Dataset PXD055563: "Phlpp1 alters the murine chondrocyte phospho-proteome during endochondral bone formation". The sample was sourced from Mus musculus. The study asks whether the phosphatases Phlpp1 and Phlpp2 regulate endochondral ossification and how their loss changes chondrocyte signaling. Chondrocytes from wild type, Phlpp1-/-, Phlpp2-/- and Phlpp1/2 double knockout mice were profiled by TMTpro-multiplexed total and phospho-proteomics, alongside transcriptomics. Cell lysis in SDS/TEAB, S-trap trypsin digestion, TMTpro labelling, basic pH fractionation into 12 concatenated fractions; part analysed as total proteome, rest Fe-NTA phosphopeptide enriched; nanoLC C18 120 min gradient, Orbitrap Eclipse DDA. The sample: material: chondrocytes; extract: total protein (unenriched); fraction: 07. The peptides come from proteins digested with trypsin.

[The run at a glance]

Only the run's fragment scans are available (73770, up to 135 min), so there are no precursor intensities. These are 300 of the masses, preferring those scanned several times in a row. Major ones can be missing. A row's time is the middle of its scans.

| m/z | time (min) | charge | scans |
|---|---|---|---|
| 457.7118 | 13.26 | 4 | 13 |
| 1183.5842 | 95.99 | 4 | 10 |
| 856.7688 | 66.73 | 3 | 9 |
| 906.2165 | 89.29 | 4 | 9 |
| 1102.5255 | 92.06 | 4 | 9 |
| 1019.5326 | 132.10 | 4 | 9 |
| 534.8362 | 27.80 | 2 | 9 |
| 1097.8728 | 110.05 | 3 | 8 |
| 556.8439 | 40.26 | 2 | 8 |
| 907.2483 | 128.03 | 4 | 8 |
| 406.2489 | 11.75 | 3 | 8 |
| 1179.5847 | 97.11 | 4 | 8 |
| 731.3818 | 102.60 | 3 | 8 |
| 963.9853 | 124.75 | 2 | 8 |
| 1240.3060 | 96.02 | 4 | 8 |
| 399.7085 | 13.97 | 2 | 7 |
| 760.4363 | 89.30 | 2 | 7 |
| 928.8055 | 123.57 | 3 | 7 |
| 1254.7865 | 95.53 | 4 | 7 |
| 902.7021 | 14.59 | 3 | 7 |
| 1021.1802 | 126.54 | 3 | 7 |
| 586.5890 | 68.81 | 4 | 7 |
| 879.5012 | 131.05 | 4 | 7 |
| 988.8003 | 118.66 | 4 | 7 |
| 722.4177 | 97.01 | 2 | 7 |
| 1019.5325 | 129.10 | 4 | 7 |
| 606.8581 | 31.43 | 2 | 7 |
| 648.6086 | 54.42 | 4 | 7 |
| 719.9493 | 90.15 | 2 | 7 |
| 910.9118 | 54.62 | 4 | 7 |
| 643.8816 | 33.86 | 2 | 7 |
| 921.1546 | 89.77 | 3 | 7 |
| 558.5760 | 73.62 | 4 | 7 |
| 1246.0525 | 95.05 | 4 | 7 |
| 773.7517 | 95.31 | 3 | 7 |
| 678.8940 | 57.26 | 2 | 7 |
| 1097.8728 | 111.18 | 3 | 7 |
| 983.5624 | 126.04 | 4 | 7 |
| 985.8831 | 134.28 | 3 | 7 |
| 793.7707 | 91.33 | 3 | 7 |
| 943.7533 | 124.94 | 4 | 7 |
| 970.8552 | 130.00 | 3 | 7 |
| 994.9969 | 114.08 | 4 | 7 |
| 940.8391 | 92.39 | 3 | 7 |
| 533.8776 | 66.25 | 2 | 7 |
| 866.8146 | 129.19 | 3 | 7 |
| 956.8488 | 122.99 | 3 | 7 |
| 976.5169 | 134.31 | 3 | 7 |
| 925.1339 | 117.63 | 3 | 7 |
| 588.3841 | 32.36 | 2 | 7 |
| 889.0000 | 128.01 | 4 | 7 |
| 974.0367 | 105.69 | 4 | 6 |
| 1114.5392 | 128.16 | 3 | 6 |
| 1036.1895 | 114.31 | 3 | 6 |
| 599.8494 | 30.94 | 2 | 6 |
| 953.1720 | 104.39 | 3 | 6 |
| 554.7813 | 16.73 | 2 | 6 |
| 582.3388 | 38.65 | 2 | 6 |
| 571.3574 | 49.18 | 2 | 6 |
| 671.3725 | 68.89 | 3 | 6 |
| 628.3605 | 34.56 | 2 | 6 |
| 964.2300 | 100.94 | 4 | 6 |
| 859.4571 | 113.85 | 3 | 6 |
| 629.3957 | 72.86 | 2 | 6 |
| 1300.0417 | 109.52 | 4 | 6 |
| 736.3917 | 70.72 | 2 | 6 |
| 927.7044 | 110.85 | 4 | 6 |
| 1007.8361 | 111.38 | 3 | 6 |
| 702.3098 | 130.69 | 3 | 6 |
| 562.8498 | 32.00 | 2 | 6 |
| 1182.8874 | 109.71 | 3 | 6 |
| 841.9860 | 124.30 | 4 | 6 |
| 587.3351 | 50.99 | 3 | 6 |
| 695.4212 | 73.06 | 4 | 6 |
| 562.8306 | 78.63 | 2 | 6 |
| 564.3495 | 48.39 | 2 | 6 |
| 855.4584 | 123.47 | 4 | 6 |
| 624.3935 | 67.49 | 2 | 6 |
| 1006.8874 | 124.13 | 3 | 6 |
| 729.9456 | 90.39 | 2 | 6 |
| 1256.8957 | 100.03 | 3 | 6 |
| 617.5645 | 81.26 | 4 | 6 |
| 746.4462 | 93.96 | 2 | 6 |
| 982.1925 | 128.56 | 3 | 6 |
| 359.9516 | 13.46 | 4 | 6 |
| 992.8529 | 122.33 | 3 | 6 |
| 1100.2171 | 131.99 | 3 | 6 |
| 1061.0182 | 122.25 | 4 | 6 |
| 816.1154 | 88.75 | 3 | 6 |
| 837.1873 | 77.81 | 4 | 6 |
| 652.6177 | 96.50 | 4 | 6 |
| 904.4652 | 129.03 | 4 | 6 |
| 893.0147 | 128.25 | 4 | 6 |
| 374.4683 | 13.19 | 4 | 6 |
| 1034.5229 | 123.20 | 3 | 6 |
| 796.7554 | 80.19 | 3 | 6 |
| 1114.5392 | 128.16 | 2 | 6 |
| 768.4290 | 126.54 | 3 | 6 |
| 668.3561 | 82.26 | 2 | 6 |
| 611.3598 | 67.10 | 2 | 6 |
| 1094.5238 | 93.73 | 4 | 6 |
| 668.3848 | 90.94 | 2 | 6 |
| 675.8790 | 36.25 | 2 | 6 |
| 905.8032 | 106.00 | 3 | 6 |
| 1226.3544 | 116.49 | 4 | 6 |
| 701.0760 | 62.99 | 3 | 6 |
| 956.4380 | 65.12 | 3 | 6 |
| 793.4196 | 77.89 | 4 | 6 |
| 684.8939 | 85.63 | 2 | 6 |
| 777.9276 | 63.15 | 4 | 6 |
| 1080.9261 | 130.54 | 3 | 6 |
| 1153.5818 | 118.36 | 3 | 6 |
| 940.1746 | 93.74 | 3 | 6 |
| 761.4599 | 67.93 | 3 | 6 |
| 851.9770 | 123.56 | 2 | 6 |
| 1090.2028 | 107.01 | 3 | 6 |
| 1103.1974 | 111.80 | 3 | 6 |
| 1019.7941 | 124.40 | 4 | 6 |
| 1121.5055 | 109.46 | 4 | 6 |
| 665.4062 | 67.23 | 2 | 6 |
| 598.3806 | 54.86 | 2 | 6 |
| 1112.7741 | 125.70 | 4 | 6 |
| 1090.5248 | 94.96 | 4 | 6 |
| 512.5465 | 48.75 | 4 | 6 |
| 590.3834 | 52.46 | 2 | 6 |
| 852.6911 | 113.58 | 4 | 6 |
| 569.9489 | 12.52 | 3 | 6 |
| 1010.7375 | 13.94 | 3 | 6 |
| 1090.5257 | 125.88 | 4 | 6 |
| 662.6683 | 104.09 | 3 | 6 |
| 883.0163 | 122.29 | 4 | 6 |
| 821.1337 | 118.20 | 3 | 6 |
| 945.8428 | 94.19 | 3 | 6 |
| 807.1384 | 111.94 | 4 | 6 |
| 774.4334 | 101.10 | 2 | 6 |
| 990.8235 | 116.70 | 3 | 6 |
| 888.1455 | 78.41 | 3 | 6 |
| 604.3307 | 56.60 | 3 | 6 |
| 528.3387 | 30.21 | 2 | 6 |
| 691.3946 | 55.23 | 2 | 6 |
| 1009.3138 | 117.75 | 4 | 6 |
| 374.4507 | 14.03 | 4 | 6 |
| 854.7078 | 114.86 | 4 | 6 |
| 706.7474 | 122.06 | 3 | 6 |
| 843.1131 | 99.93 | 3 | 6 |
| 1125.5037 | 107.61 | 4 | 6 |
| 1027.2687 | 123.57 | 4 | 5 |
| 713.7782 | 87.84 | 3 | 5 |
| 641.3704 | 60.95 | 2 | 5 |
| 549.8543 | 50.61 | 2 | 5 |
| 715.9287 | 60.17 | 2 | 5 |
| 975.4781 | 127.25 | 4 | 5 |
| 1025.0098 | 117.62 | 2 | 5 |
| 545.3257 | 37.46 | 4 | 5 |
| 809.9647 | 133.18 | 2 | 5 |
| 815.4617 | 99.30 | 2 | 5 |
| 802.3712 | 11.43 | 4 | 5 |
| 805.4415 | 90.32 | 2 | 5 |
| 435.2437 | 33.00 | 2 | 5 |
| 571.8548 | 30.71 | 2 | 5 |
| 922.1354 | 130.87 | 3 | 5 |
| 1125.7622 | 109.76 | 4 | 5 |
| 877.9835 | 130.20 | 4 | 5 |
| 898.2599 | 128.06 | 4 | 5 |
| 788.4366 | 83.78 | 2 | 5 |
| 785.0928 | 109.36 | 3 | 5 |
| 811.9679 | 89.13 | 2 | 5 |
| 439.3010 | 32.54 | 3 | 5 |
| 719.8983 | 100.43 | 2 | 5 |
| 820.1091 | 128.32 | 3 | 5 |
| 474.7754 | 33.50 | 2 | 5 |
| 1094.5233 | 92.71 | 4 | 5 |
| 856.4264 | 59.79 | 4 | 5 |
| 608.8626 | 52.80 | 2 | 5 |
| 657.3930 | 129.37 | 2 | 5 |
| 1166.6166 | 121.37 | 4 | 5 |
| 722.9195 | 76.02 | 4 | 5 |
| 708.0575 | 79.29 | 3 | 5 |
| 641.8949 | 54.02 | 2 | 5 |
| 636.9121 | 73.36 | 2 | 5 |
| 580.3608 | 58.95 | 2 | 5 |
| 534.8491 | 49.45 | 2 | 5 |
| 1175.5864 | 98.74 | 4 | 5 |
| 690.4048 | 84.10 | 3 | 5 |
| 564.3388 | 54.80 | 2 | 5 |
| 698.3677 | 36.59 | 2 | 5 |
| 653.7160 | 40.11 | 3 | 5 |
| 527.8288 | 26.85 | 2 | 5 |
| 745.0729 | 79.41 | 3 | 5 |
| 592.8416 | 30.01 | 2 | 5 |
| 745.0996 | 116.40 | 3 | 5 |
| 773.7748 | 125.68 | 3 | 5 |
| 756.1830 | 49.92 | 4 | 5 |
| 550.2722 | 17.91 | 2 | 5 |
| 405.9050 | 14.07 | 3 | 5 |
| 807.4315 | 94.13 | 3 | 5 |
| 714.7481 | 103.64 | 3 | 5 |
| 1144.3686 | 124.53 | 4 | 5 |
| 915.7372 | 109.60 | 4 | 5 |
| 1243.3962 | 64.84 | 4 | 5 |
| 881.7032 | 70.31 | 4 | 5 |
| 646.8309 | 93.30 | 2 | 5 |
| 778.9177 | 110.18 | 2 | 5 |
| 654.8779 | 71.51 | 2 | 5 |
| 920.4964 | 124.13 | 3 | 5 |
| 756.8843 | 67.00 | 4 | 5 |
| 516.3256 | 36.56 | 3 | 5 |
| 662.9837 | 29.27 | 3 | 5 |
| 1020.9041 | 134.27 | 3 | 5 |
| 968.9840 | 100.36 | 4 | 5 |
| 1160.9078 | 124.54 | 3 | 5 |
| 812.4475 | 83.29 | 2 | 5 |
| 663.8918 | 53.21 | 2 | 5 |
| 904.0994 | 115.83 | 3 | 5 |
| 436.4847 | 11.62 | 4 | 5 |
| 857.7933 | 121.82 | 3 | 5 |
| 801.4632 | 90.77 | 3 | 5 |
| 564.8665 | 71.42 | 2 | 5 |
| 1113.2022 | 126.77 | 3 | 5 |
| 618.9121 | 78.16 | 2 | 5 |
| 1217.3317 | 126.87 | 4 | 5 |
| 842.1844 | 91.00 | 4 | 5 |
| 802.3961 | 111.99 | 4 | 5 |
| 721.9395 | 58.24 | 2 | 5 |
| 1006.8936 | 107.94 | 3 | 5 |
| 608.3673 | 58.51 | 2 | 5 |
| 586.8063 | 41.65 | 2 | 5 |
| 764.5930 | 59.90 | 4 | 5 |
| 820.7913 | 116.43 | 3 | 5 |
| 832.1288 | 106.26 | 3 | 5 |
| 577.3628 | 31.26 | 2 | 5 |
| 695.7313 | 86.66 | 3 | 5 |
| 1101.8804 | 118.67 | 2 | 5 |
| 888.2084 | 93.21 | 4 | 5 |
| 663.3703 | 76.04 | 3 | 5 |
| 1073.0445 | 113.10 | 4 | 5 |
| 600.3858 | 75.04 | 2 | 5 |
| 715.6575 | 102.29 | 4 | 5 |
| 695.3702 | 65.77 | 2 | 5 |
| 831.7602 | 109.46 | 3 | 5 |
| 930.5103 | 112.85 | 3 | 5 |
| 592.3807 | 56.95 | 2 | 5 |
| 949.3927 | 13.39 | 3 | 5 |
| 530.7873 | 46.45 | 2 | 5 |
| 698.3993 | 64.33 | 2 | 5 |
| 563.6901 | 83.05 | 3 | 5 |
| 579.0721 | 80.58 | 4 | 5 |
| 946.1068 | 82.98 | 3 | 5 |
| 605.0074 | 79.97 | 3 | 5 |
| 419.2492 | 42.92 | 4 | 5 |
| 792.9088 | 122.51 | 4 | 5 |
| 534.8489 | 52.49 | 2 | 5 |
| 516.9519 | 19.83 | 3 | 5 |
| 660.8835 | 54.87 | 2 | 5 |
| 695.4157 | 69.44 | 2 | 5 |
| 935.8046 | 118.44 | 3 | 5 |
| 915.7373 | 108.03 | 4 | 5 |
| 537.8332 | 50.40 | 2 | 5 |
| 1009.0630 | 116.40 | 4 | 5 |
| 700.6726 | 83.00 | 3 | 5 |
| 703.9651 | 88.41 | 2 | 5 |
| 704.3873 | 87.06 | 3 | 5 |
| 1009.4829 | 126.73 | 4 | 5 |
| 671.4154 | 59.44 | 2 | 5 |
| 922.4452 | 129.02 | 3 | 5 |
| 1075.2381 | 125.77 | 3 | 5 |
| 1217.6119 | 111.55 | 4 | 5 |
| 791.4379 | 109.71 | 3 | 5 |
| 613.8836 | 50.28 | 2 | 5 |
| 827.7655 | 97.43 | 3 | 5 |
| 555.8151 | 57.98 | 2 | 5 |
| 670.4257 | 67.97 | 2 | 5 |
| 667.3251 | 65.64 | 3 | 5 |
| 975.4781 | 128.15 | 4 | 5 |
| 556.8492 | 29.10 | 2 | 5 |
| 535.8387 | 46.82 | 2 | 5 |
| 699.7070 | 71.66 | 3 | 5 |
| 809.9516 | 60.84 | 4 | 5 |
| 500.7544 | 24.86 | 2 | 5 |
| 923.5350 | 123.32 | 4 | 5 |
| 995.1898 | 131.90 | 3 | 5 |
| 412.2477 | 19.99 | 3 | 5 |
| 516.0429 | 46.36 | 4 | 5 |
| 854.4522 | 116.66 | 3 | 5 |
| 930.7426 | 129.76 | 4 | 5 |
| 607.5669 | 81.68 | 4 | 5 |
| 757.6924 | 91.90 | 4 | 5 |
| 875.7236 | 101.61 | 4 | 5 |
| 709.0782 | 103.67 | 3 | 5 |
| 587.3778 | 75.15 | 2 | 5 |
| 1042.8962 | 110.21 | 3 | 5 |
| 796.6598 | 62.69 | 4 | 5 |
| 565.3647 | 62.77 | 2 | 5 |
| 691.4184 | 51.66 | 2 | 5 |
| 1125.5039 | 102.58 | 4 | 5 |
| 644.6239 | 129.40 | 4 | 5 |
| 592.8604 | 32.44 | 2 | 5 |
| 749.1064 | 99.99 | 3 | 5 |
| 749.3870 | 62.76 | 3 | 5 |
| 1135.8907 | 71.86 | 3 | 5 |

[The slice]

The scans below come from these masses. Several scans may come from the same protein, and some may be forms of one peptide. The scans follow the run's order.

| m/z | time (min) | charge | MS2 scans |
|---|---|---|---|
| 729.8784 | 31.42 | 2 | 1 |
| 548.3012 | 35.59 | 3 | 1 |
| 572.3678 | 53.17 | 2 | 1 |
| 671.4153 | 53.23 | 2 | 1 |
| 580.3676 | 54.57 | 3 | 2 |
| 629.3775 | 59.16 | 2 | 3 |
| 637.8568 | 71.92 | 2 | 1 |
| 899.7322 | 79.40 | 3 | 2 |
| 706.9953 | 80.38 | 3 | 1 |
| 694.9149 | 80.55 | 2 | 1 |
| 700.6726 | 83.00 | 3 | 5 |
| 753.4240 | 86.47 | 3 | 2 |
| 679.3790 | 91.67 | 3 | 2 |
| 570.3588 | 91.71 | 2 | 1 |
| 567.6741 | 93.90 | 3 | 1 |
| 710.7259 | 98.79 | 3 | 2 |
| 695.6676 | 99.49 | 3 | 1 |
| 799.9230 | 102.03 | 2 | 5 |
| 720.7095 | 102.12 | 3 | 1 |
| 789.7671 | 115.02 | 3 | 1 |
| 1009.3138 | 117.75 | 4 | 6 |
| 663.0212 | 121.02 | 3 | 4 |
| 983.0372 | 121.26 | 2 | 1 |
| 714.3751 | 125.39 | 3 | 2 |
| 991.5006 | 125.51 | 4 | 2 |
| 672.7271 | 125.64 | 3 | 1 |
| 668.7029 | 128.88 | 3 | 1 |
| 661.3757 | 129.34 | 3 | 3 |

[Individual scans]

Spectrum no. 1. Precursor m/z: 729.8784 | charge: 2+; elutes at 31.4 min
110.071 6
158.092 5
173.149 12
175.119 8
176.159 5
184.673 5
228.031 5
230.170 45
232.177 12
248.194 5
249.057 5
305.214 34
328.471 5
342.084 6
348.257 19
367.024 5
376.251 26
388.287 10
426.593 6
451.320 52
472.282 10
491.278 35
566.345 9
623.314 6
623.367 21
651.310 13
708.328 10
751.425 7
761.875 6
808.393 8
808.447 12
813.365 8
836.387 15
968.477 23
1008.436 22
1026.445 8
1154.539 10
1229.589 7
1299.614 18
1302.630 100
Matched peaks: 451.320 is y1, 566.345 is y2, 623.367 is y3, 751.425 is y4, 808.447 is y5, 968.477 is y6, 376.251 is b1, 491.278 is b2, 651.310 is b3, 708.328 is b4, 836.387 is b5, 1008.436 is b7, 348.257 is a1, 623.314 is a3, 808.393 is a5, 305.214 is whole tag
ID: (tmtpro)-ADC(cam)GQGDK(tmtpro) 99%

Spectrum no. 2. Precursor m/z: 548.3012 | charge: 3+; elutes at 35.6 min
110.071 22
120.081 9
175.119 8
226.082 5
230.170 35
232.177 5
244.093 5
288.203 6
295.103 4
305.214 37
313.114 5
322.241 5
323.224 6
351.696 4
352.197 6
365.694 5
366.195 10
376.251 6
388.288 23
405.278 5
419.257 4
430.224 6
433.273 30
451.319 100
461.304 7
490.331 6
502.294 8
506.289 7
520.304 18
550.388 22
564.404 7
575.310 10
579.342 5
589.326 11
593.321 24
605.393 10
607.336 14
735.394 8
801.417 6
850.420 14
Matched peaks: 451.319 is y1, 550.388 is y2, 433.273 is b1, 520.304 is b2, 607.336 is b3, 735.394 is b4, 850.420 is b5, 502.294 is b2-18, 589.326 is b3-18, 405.278 is a1, 579.342 is a3, 244.093 is int. QD, 305.214 is whole tag
ID: (tmtpro)-QSSQDNEVK(tmtpro) 99%

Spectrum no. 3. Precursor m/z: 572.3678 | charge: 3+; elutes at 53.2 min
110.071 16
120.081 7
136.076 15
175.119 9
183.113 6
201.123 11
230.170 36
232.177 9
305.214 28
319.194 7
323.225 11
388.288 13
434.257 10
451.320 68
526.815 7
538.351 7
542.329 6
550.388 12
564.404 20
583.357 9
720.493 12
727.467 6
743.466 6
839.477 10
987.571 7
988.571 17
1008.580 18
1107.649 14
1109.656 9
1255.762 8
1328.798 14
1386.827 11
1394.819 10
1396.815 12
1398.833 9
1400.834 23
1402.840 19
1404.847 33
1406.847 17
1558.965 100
Matched peaks: 451.320 is y1, 550.388 is y2, 720.493 is y4, 434.257 is b1, 526.815 is b4^2, 583.357 is b5^2, 305.214 is whole tag
ID: (tmtpro)-EK(tmtpro)EGIVK(tmtpro) 99%

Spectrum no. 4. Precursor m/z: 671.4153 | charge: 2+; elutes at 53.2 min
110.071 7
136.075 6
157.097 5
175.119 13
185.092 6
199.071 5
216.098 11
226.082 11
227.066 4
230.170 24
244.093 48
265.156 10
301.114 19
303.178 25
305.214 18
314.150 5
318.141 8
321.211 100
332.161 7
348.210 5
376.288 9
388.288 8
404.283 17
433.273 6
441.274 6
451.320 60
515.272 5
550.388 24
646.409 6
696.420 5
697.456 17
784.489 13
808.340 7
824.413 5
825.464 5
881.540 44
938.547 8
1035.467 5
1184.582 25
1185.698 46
Matched peaks: 451.320 is y1, 696.420 is y4, 825.464 is y5, 938.547 is y6, 404.283 is b1, 646.409 is b3, 376.288 is a1, 305.214 is whole tag
ID: (tmtpro)-VIESSAK(tmtpro) 98%

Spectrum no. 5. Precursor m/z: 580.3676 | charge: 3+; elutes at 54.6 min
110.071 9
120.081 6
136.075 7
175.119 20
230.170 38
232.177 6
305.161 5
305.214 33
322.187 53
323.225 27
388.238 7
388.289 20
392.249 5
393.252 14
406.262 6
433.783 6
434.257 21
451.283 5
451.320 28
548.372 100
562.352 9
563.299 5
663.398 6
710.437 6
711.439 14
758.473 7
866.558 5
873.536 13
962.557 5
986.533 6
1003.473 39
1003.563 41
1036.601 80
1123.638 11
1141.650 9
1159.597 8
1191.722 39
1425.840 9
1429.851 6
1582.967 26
Matched peaks: 451.320 is y1, 548.372 is y2, 663.398 is y3, 873.536 is y5, 434.257 is b1, 866.558 is b2, 433.783 is b2^2, 1191.722 is b5, 758.473 is y4-18, 406.262 is a1, 305.214 is whole tag
ID: (tmtpro)-EK(tmtpro)PLDPK(tmtpro) 99%

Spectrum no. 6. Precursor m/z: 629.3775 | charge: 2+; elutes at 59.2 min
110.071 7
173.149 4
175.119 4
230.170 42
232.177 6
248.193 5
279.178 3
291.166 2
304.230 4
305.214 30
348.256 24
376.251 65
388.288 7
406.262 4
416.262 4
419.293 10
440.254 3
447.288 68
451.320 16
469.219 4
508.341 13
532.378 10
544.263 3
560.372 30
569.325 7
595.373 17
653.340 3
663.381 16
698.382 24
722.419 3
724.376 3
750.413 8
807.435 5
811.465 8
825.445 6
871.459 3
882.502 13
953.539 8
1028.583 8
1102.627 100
Matched peaks: 451.320 is y1, 508.341 is y2, 595.373 is y3, 698.382 is y4, 811.465 is y5, 882.502 is y6, 376.251 is b1, 447.288 is b2, 560.372 is b3, 663.381 is b4, 750.413 is b5, 807.435 is b6, 348.256 is a1, 419.293 is a2, 532.378 is a3, 722.419 is a5, 305.214 is whole tag
ID: (tmtpro)-AAICSGK(tmtpro) 99%

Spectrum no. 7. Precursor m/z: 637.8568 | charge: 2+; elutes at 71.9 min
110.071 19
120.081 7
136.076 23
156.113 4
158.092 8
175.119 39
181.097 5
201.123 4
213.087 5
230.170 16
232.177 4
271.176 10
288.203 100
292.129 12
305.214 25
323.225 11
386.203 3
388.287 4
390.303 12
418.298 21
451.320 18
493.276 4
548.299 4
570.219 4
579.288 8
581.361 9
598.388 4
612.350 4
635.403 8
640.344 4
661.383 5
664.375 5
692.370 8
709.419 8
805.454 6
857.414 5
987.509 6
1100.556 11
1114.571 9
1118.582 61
Matched peaks: 175.119 is y1, 288.203 is y2, 857.414 is y6, 418.298 is b1, 581.361 is b2, 709.419 is b3, 987.509 is b5, 158.092 is y1-17, 271.176 is y2-17, 386.203 is y3-17, 390.303 is a1, 292.129 is int. YQ, 570.219 is int. YQYD, 136.076 is immonium Y, 305.214 is whole tag
ID: (tmtpro)-IYQYDLR 95%

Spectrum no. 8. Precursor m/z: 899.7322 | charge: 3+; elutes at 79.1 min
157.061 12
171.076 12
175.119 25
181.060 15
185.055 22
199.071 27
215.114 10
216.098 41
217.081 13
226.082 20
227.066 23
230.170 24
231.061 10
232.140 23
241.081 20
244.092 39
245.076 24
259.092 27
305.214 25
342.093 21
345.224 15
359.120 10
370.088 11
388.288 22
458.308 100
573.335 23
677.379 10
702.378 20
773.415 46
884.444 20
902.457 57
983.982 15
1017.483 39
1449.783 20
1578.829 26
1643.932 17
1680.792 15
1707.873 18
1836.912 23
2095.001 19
Matched peaks: 175.119 is y1, 232.140 is y2, 345.224 is y3, 458.308 is y4, 573.335 is y5, 702.378 is y6, 773.415 is y7, 902.457 is y8, 1017.483 is y9, 1449.783 is y10, 1578.829 is y11, 1707.873 is y12, 1836.912 is y13, 2095.001 is y15, 244.092 is b2, 359.120 is b3, 215.114 is y2-17, 884.444 is y8-18, 226.082 is b2-18, 227.066 is b2-17, 342.093 is b3-17, 216.098 is a2, 217.081 is int. ED-28, 231.061 is int. DD, 241.081 is int. EE-18, 245.076 is int. ED, 259.092 is int. EE, 677.379 is int. EK(tmtpro)D, 305.214 is whole tag
ID: NEDDEEEEEEK(tmtpro)DEAEDLLGR 99%

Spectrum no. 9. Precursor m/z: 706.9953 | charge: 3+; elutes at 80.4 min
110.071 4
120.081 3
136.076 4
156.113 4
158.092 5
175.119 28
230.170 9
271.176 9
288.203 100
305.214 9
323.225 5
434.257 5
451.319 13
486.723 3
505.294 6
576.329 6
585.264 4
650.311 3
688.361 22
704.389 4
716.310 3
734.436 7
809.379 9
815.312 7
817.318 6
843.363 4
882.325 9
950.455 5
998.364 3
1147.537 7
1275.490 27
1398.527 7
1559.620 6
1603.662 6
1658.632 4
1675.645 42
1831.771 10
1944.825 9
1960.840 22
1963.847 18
Matched peaks: 175.119 is y1, 288.203 is y2, 688.361 is y6, 1147.537 is y10, 843.363 is y15^2, 434.257 is b1, 505.294 is b2, 576.329 is b3, 704.389 is b4, 1831.771 is b14, 158.092 is y1-17, 271.176 is y2-17, 305.214 is whole tag
ID: (tmtpro)-EAAQMDMVNDGVEDLR with a sodium ion in place of a proton (+21.982 Da); the site is not settled 90%

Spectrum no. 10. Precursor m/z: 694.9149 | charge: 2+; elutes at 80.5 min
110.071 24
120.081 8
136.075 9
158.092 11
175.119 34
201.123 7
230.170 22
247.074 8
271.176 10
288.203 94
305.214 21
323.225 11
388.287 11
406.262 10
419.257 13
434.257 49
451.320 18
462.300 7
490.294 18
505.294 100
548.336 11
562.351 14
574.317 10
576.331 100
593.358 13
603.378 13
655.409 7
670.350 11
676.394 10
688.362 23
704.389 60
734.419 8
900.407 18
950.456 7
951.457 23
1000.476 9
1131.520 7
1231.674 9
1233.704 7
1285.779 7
Matched peaks: 451.320 is y1, 655.409 is y3, 419.257 is b1, 490.294 is b2, 603.378 is b3, 734.419 is b4, 462.300 is a2, 120.081 is immonium F, 305.214 is whole tag
ID: (tmtpro)-NAIMFGK(tmtpro) 90%

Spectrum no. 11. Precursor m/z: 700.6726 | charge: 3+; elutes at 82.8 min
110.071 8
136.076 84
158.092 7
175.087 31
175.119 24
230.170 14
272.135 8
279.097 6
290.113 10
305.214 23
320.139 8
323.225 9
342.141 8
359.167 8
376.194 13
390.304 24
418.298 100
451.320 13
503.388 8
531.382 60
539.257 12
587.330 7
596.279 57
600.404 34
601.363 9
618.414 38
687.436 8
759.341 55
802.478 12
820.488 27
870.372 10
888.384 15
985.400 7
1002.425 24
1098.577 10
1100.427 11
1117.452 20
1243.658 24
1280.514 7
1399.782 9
Matched peaks: 175.119 is y1, 376.194 is y3, 539.257 is y4, 596.279 is y5, 759.341 is y6, 888.384 is y7, 1002.425 is y8, 1117.452 is y9, 1280.514 is y10, 418.298 is b1, 531.382 is b2, 618.414 is b3, 820.488 is b4, 1098.577 is b6, 158.092 is y1-17, 272.135 is y2-17, 359.167 is y3-17, 870.372 is y7-18, 985.400 is y8-17, 1100.427 is y9-17, 600.404 is b3-18, 802.478 is b4-18, 390.304 is a1, 503.388 is a2, 279.097 is int. YD, 290.113 is int. SW(ox), 136.076 is immonium Y, 305.214 is whole tag
ID: (tmtpro)-LISW(ox)YDNEYGYSNR 90%

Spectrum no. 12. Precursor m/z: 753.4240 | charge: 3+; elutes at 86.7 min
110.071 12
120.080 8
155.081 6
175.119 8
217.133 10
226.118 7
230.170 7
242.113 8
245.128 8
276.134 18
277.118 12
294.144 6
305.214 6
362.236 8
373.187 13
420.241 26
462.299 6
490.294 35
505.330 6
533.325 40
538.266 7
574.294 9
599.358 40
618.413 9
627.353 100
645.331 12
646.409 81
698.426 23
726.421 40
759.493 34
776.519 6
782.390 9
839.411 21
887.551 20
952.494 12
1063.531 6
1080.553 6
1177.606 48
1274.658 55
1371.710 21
Matched peaks: 175.119 is y1, 574.294 is y6, 645.331 is y7, 782.390 is y8, 839.411 is y9, 952.494 is y10, 1080.553 is y11, 1177.606 is y12, 1274.658 is y13, 1371.710 is y14, 420.241 is b1, 533.325 is b2, 646.409 is b3, 759.493 is b4, 887.551 is b5, 1063.531 is y11-17, 505.330 is a2, 618.413 is a3, 226.118 is int. QP, 110.071 is immonium H, 305.214 is whole tag
ID: (tmtpro)-DLLLQPPPQLGHAGAEAAR 99%

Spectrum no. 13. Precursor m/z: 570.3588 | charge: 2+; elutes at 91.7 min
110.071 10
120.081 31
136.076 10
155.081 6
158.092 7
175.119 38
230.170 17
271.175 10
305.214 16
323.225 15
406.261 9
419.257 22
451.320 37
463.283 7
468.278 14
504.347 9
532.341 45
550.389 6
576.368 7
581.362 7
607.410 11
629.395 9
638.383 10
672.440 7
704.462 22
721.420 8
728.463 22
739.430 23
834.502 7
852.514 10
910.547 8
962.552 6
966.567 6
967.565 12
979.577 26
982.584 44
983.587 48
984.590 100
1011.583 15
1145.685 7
Matched peaks: 175.119 is y1, 672.440 is y6, 468.278 is b1, 581.362 is b2, 638.383 is b3, 739.430 is b4, 852.514 is b5, 158.092 is y1-17, 271.175 is y2-17, 721.420 is b4-18, 834.502 is b5-18, 136.076 is immonium Y, 305.214 is whole tag
ID: (tmtpro)-YLGTLLR 90% or (tmtpro)-YIGTIIR 5%
Apparently also in the isolation window: (tmtpro)-NLPVFQPGVK(tmtpro)/3 at m/z 569.69, with 451.320 is y1, 532.341 is b2, 550.389 is y2, 607.410 is y3, 629.395 is b3, 704.462 is y4, 728.463 is b4

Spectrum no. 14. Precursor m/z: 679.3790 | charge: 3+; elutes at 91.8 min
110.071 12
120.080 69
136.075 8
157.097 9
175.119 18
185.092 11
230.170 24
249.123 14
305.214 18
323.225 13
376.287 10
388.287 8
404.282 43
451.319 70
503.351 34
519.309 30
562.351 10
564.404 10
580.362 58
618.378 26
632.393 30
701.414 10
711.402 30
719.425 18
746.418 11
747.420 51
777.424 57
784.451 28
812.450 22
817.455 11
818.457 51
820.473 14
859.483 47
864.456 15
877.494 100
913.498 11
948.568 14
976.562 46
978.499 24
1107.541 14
Matched peaks: 451.319 is y1, 580.362 is y2, 711.402 is y3, 812.450 is y4, 913.498 is y5, 404.282 is b1, 503.351 is b2, 632.393 is b3, 719.425 is b4, 820.473 is b5, 877.494 is b6, 976.562 is b7, 562.351 is y2-18, 701.414 is b4-18, 859.483 is b6-18, 376.287 is a1, 948.568 is a7, 157.097 is int. GV, 249.123 is int. FT, 120.080 is immonium F, 305.214 is whole tag
ID: (tmtpro)-VVESTGVFTTMEK(tmtpro) 99%

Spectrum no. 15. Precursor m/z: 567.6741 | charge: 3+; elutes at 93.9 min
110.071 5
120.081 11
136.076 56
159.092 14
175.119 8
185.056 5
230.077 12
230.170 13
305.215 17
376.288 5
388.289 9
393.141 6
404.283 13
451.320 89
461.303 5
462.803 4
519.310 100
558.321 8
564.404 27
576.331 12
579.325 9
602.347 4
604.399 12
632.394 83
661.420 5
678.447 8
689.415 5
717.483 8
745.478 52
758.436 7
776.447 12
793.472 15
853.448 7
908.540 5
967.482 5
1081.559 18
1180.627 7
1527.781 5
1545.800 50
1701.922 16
Matched peaks: 451.320 is y1, 564.404 is y2, 678.447 is y3, 793.472 is y4, 404.283 is b1, 519.310 is b2, 632.394 is b3, 745.478 is b4, 908.540 is b5, 661.420 is y3-17, 776.447 is y4-17, 376.288 is a1, 604.399 is a3, 717.483 is a4, 230.077 is int. N(deam)N, 393.141 is int. YN(deam)N, 136.076 is immonium Y, 305.215 is whole tag
ID: (tmtpro)-VDILYN(deam)NIK(tmtpro) 98%

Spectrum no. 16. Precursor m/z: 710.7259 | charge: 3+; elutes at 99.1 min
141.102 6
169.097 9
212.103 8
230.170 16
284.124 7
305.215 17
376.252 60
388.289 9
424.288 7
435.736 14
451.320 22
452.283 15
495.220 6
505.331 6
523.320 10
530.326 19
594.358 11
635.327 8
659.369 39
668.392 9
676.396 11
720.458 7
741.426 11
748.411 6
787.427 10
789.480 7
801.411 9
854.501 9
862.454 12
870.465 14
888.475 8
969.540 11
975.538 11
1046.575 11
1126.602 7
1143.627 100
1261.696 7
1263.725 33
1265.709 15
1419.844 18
Matched peaks: 635.327 is y5, 748.411 is y6, 862.454 is y7, 975.538 is y8, 1046.575 is y9, 1143.627 is y10, 376.252 is b1, 530.326 is b3, 659.369 is b4, 787.427 is b5, 888.475 is b6, 1126.602 is y10-17, 870.465 is b6-18, 969.540 is b7-18, 141.102 is int. PA-28, 169.097 is int. PA, 284.124 is int. PGE, 305.215 is whole tag
ID: (tmtpro)-APGEQTVPALNLQNAFR 99%

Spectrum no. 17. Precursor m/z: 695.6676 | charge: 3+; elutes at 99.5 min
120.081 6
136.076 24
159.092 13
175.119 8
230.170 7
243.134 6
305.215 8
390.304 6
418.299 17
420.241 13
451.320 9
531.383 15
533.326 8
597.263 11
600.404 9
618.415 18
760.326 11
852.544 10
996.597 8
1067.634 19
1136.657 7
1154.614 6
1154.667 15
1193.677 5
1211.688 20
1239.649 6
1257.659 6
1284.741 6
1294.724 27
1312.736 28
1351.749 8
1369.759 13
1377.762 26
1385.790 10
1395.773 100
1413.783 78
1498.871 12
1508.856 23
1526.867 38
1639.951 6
Compared with scan 11, the neutral mass is about 15.01 Da lighter. Recurring here: scan 11's b1, b2, b3 and y1.
Matched peaks: 175.119 is y1, 597.263 is y5, 760.326 is y6, 418.299 is b1, 531.383 is b2, 618.415 is b3, 600.404 is b3-18, 390.304 is a1, 136.076 is immonium Y, 159.092 is immonium W, 305.215 is whole tag
ID: (tmtpro)-LISWYDNEYGYSN(deam)R 80%

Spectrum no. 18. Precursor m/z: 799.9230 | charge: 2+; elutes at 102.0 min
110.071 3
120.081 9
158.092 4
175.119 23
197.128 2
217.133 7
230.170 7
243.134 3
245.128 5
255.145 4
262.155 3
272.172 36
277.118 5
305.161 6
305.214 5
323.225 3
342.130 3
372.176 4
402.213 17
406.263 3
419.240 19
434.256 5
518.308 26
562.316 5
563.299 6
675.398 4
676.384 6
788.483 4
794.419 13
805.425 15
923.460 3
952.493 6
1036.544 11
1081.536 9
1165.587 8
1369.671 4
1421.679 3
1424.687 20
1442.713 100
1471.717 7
Matched peaks: 175.119 is y1, 419.240 is y3, 518.308 is y4, 794.419 is y6, 923.460 is y7, 1036.544 is y8, 1165.587 is y9, 434.256 is b1, 563.299 is b2, 676.384 is b3, 805.425 is b4, 952.493 is b5, 1081.536 is b6, 158.092 is y1-17, 305.161 is y2-17, 402.213 is y3-17, 406.263 is a1, 197.128 is int. VP, 217.133 is int. PF-28, 243.134 is int. EL, 245.128 is int. PF, 277.118 is int. EF, 372.176 is int. ELE, 120.081 is immonium F, 305.214 is whole tag
ID: (tmtpro)-EELEFEVPFR 99%

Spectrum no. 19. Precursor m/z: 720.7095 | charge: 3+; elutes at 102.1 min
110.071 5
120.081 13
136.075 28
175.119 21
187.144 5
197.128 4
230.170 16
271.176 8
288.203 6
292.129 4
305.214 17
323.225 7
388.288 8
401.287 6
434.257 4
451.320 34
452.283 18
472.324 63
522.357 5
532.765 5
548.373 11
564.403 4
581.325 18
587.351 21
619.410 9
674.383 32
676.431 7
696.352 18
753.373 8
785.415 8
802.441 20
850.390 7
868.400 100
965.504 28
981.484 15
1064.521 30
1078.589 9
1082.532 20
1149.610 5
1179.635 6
Matched peaks: 175.119 is y1, 288.203 is y2, 401.287 is y3, 472.324 is y4, 587.351 is y5, 674.383 is y6, 802.441 is y7, 965.504 is y8, 1078.589 is y9, 1179.635 is y10, 452.283 is b1, 581.325 is b2, 696.352 is b3, 753.373 is b4, 868.400 is b5, 981.484 is b6, 1082.532 is b7, 271.176 is y2-17, 785.415 is y7-17, 850.390 is b5-18, 1064.521 is b7-18, 292.129 is int. YQ, 120.081 is immonium F, 136.075 is immonium Y, 305.214 is whole tag
ID: (tmtpro)-FEDGDLTLYQSN(deam)AILR 99%

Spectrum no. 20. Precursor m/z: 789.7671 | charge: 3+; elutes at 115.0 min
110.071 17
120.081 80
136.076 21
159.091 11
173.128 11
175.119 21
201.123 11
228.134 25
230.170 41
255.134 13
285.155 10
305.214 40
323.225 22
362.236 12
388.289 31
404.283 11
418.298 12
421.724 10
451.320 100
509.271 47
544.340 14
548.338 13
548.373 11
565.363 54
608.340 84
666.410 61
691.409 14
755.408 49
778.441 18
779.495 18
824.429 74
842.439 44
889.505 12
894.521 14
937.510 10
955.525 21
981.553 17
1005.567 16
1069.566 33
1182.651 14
Matched peaks: 451.320 is y1, 565.363 is y2, 666.410 is y3, 779.495 is y4, 894.521 is y5, 981.553 is y6, 362.236 is b1, 509.271 is b2, 608.340 is b3, 755.408 is b4, 842.439 is b5, 955.525 is b6, 1069.566 is b7, 1182.651 is b8, 548.338 is y2-17, 544.340 is b3-64, 691.409 is b4-64, 778.441 is b5-64, 824.429 is b5-18, 937.510 is b6-18, 1005.567 is b7-64, 173.128 is int. SI-28, 201.123 is int. SI, 228.134 is int. IN, 285.155 is int. NLG, 120.081 is immonium F, 305.214 is whole tag
ID: (tmtpro)-GM(ox)VFSINLGFSDLTNK(tmtpro) 99%

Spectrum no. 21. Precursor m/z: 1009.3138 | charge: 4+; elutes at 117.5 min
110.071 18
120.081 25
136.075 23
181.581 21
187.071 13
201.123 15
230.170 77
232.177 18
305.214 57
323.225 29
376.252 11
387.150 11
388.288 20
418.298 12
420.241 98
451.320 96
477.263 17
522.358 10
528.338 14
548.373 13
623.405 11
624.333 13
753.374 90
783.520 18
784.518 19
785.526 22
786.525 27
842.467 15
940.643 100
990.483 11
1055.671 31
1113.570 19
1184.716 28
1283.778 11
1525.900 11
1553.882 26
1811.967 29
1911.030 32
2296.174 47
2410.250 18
Matched peaks: nothing assigned
ID: no peptide assigned

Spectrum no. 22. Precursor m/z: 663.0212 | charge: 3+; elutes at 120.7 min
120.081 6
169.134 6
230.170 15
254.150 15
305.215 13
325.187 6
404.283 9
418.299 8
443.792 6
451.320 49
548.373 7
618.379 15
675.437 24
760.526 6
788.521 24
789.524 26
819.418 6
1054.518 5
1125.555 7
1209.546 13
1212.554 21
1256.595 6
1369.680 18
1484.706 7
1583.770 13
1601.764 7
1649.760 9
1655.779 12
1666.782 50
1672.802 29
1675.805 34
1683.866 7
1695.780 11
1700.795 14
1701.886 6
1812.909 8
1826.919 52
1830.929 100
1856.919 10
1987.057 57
Matched peaks: 1054.518 is y6, 1125.555 is y7, 1256.595 is y8, 1369.680 is y9, 1484.706 is y10, 1583.770 is y11, 404.283 is b1, 618.379 is b3, 1987.057 is parent, 305.215 is whole tag
ID: (tmtpro)-VVDLMAYMASK(tmtpro)E with a sodium ion in place of a proton (+21.982 Da); the site is not settled 40%

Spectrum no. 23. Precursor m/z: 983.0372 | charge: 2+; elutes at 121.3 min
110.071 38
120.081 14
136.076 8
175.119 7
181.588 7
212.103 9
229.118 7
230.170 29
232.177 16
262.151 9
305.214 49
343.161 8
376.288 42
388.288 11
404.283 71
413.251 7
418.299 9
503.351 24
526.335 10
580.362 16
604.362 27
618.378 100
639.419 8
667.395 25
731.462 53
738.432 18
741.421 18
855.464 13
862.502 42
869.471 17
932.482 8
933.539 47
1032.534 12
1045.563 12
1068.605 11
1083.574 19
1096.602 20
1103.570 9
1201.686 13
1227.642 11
Matched peaks: 580.362 is y2, 667.395 is y3, 738.432 is y4, 869.471 is y5, 1032.534 is y6, 1103.570 is y7, 404.283 is b1, 503.351 is b2, 618.378 is b3, 731.462 is b4, 862.502 is b5, 933.539 is b6, 1096.602 is b7, 1227.642 is b8, 376.288 is a1, 1068.605 is a7, 229.118 is int. DL, 136.076 is immonium Y, 305.214 is whole tag
ID: (tmtpro)-VVDLMAYMASK(tmtpro)E 99%

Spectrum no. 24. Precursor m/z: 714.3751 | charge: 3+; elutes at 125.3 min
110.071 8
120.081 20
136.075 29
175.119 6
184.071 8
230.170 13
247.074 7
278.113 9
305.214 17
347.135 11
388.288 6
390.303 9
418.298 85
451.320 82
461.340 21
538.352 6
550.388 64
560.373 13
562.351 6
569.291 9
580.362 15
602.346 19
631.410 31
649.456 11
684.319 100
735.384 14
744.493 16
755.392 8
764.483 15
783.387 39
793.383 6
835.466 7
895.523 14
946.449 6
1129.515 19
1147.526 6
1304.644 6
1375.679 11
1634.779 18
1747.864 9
Matched peaks: 451.320 is y1, 550.388 is y2, 649.456 is y3, 764.483 is y4, 895.523 is y5, 418.298 is b1, 569.291 is b2, 684.319 is b3, 783.387 is b4, 946.449 is b5, 1147.526 is b7, 1129.515 is b7-18, 390.303 is a1, 755.392 is a4, 247.074 is int. MD, 278.113 is int. YN, 136.075 is immonium Y, 305.214 is whole tag
ID: (tmtpro)-IC(triox)DVYNSVMDVVK(tmtpro) 90%

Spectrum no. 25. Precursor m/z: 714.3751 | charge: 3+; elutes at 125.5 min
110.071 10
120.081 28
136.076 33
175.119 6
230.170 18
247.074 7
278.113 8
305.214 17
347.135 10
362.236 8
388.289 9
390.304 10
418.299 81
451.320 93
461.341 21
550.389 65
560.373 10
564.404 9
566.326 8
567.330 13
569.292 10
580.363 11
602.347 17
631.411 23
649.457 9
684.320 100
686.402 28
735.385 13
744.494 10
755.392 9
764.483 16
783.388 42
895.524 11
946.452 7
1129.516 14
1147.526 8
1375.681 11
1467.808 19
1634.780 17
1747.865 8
Same precursor as scan 24 and at about the same time. Recurring here: scan 24's b4, b5, b7, y1, y2, y3, y4 and y5.
Matched peaks: 451.320 is y1, 550.389 is y2, 649.457 is y3, 764.483 is y4, 895.524 is y5, 418.299 is b1, 569.292 is b2, 684.320 is b3, 783.388 is b4, 946.452 is b5, 1147.526 is b7, 1129.516 is b7-18, 390.304 is a1, 755.392 is a4, 247.074 is int. MD, 278.113 is int. YN, 136.076 is immonium Y, 305.214 is whole tag
ID: (tmtpro)-IC(triox)DVYNSVMDVVK(tmtpro) 90%

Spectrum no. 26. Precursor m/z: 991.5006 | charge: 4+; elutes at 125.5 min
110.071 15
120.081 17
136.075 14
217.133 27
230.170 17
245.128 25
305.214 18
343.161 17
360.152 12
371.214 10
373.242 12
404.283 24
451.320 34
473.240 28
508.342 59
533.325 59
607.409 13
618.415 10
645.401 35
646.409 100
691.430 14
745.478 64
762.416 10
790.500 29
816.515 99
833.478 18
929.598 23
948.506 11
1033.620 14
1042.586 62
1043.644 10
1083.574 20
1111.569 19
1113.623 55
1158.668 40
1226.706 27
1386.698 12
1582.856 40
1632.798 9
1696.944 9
Matched peaks: 451.320 is y1, 508.342 is y2, 645.401 is y3, 833.478 is y5, 948.506 is y6, 1111.569 is y7, 1386.698 is y9, 404.283 is b1, 533.325 is b2, 646.409 is b3, 745.478 is b4, 816.515 is b5, 929.598 is b6, 1043.644 is b7, 1158.668 is b8, 1632.798 is y11-64, 618.415 is a3, 217.133 is int. PF-28, 245.128 is int. PF, 343.161 is int. IND, 360.152 is int. DPF, 473.240 is int. DPFI, 110.071 is immonium H, 120.081 is immonium F, 136.075 is immonium Y, 305.214 is whole tag
ID: (tmtpro)-VEIVAINDPFIDLNYM(ox)VYM(ox)FQYDSTHGK(tmtpro) 99%

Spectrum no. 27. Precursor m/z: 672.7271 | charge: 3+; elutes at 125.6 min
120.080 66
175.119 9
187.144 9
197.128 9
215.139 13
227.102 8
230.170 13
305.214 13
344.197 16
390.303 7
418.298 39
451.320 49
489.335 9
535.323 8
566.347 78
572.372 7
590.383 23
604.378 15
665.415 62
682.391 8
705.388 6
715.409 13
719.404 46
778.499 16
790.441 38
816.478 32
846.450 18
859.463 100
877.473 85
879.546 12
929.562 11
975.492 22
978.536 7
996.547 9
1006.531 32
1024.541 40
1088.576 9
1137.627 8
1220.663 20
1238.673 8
Matched peaks: 451.320 is y1, 566.347 is y2, 665.415 is y3, 778.499 is y4, 879.546 is y5, 418.298 is b1, 604.378 is b2, 719.404 is b3, 790.441 is b4, 877.473 is b5, 1024.541 is b6, 1137.627 is b7, 1238.673 is b8, 859.463 is b5-18, 1006.531 is b6-18, 1220.663 is b8-18, 390.303 is a1, 996.547 is a6, 187.144 is int. LT-28, 197.128 is int. LT-18, 215.139 is int. LT, 120.080 is immonium F, 305.214 is whole tag
ID: (tmtpro)-IWDASFLTLVDK(tmtpro) 99%
Apparently also in the isolation window: (tmtpro)-LATPELLEMAQVLER/3 at m/z 673.05, with 175.119 is y1, 489.335 is b2, 590.383 is b3, 715.409 is y6, 816.478 is b5, 846.450 is y7, 929.562 is b6, 975.492 is y8, 1088.576 is y9

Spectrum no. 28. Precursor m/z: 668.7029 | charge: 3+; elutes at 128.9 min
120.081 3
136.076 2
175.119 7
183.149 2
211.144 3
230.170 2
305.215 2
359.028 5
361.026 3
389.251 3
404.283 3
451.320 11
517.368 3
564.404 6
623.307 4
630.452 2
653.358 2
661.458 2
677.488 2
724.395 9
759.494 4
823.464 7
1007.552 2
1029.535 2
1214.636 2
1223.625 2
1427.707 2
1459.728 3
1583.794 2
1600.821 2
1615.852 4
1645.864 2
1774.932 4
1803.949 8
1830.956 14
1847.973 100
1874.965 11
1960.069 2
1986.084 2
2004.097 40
Matched peaks: 175.119 is y1, 389.251 is y3, 1007.552 is y8, 623.307 is y10^2, 1600.821 is y13, 404.283 is b1, 517.368 is b2, 630.452 is b3, 759.494 is b4, 1615.852 is b11, 1583.794 is y13-17, 2004.097 is parent, 120.081 is immonium F, 305.215 is whole tag
ID: (tmtpro)-VLLESEQFLTELTR plus a sodium ion in place of a proton (+21.982 Da), site not determined 40%

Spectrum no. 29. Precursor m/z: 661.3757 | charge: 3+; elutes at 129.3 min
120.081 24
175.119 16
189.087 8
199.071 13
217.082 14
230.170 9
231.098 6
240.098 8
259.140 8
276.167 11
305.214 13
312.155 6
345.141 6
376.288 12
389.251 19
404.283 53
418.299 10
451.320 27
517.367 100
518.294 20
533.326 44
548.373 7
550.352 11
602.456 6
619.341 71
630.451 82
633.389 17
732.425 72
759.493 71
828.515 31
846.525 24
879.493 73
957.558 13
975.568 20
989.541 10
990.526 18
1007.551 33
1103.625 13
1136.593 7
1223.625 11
Matched peaks: 175.119 is y1, 276.167 is y2, 389.251 is y3, 518.294 is y4, 619.341 is y5, 732.425 is y6, 879.493 is y7, 1007.551 is y8, 1136.593 is y9, 1223.625 is y10, 404.283 is b1, 517.367 is b2, 630.451 is b3, 759.493 is b4, 846.525 is b5, 975.568 is b6, 1103.625 is b7, 259.140 is y2-17, 989.541 is y8-18, 990.526 is y8-17, 828.515 is b5-18, 957.558 is b6-18, 376.288 is a1, 602.456 is a3, 189.087 is int. ES-28, 199.071 is int. ES-18, 217.082 is int. ES, 231.098 is int. TE, 345.141 is int. SEQ, 120.081 is immonium F, 305.214 is whole tag
ID: (tmtpro)-VLLESEQFLTELTR 99%

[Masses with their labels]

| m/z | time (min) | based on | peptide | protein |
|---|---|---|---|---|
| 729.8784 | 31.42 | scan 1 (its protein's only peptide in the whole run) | (tmtpro)-ADC(cam)GQGDK(tmtpro) | Thumpd3 (rests on one peptide) |
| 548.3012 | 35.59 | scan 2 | (tmtpro)-QSSQDNEVK(tmtpro) | Ppig |
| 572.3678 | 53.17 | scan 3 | (tmtpro)-EK(tmtpro)EGIVK(tmtpro) | Supt16h |
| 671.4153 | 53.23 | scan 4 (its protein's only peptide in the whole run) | (tmtpro)-VIESSAK(tmtpro) | Dop1a (rests on one peptide) |
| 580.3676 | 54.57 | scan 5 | (tmtpro)-EK(tmtpro)PLDPK(tmtpro) | Ppig |
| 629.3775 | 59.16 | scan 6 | (tmtpro)-AAICSGK(tmtpro) | Gapdh |
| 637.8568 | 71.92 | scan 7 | (tmtpro)-IYQYDLR | Nedd1 |
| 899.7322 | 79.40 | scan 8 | NEDDEEEEEEK(tmtpro)DEAEDLLGR | Supt16h |
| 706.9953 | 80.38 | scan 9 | (tmtpro)-EAAQMDMVNDGVEDLR and a sodium ion in place of a proton (+21.982 Da), position not fixed by the fragments | Gstp1 |
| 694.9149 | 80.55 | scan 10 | (tmtpro)-NAIMFGK(tmtpro) | a variant or close relative of Supt16h |
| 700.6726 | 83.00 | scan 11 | (tmtpro)-LISW(ox)YDNEYGYSNR | Gapdh |
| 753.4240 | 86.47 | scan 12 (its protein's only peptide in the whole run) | (tmtpro)-DLLLQPPPQLGHAGAEAAR | Irf2bp2 (rests on one peptide) |
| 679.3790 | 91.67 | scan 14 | (tmtpro)-VVESTGVFTTMEK(tmtpro) | Gapdh |
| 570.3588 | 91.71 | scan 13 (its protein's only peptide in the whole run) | (tmtpro)-YLGTLLR | Ric8a (or a close relative) (rests on one peptide) |
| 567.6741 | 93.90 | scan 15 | (tmtpro)-VDILYN(deam)NIK(tmtpro) | Supt16h |
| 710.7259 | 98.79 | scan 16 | (tmtpro)-APGEQTVPALNLQNAFR | Supt16h |
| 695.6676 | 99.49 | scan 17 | (tmtpro)-LISWYDNEYGYSN(deam)R (uncertain) | Gapdh, if the peptide is right |
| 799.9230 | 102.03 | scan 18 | (tmtpro)-EELEFEVPFR | Supt16h |
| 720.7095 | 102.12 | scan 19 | (tmtpro)-FEDGDLTLYQSN(deam)AILR | Gstp1 (or a close relative) |
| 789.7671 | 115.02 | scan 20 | (tmtpro)-GM(ox)VFSINLGFSDLTNK(tmtpro) | Supt16h |
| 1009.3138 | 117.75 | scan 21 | not assigned | - |
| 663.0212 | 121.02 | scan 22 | (tmtpro)-VVDLMAYMASK(tmtpro)E, carrying a sodium ion in place of a proton (+21.982 Da) at an undetermined site (only a guess) | Gapdh, if the peptide is right |
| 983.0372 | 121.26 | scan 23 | (tmtpro)-VVDLMAYMASK(tmtpro)E | Gapdh |
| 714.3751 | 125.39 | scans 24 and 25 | (tmtpro)-IC(triox)DVYNSVMDVVK(tmtpro) | Supt16h |
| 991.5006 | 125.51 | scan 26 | (tmtpro)-VEIVAINDPFIDLNYM(ox)VYM(ox)FQYDSTHGK(tmtpro) | Gapdh |
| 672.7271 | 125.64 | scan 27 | (tmtpro)-IWDASFLTLVDK(tmtpro) | Nedd1 |
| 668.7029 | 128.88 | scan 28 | (tmtpro)-VLLESEQFLTELTR with a sodium ion in place of a proton (+21.982 Da) (unlocalised) (only a guess) | Srp14, if the peptide is right |
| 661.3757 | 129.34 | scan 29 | (tmtpro)-VLLESEQFLTELTR | Srp14 |

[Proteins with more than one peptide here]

- Scans 2 and 5: 2 peptides of Peptidyl-prolyl cis-trans isomerase G (Ppig, A2AR02). These scans cover residues 500-506 and 692-700 of its 752 residues.
- Scans 3, 8, 10, 15, 16, 18, 20, 24 and 25: 8 peptides of FACT complex subunit SPT16 (Supt16h, Q920B9) or of its close relatives.
- Scans 6, 11, 14, 23 and 26: 5 peptides of Glyceraldehyde-3-phosphate dehydrogenase (Gapdh, P16858). These scans cover residues 19-53, 93-105 and 308-333 of its 333 residues. Scans 17 and 22 may belong here too.
- Scans 7 and 27: 2 peptides of Protein NEDD1 (Nedd1, P33215). These scans cover residues 16-27 and 272-278 of its 660 residues.
- Scans 9 and 19: 2 peptides of Glutathione S-transferase P 1 (Gstp1, P19157). These scans cover residues 56-71 and 86-101 of its 210 residues. 1 of the peptides could also come from a close relative.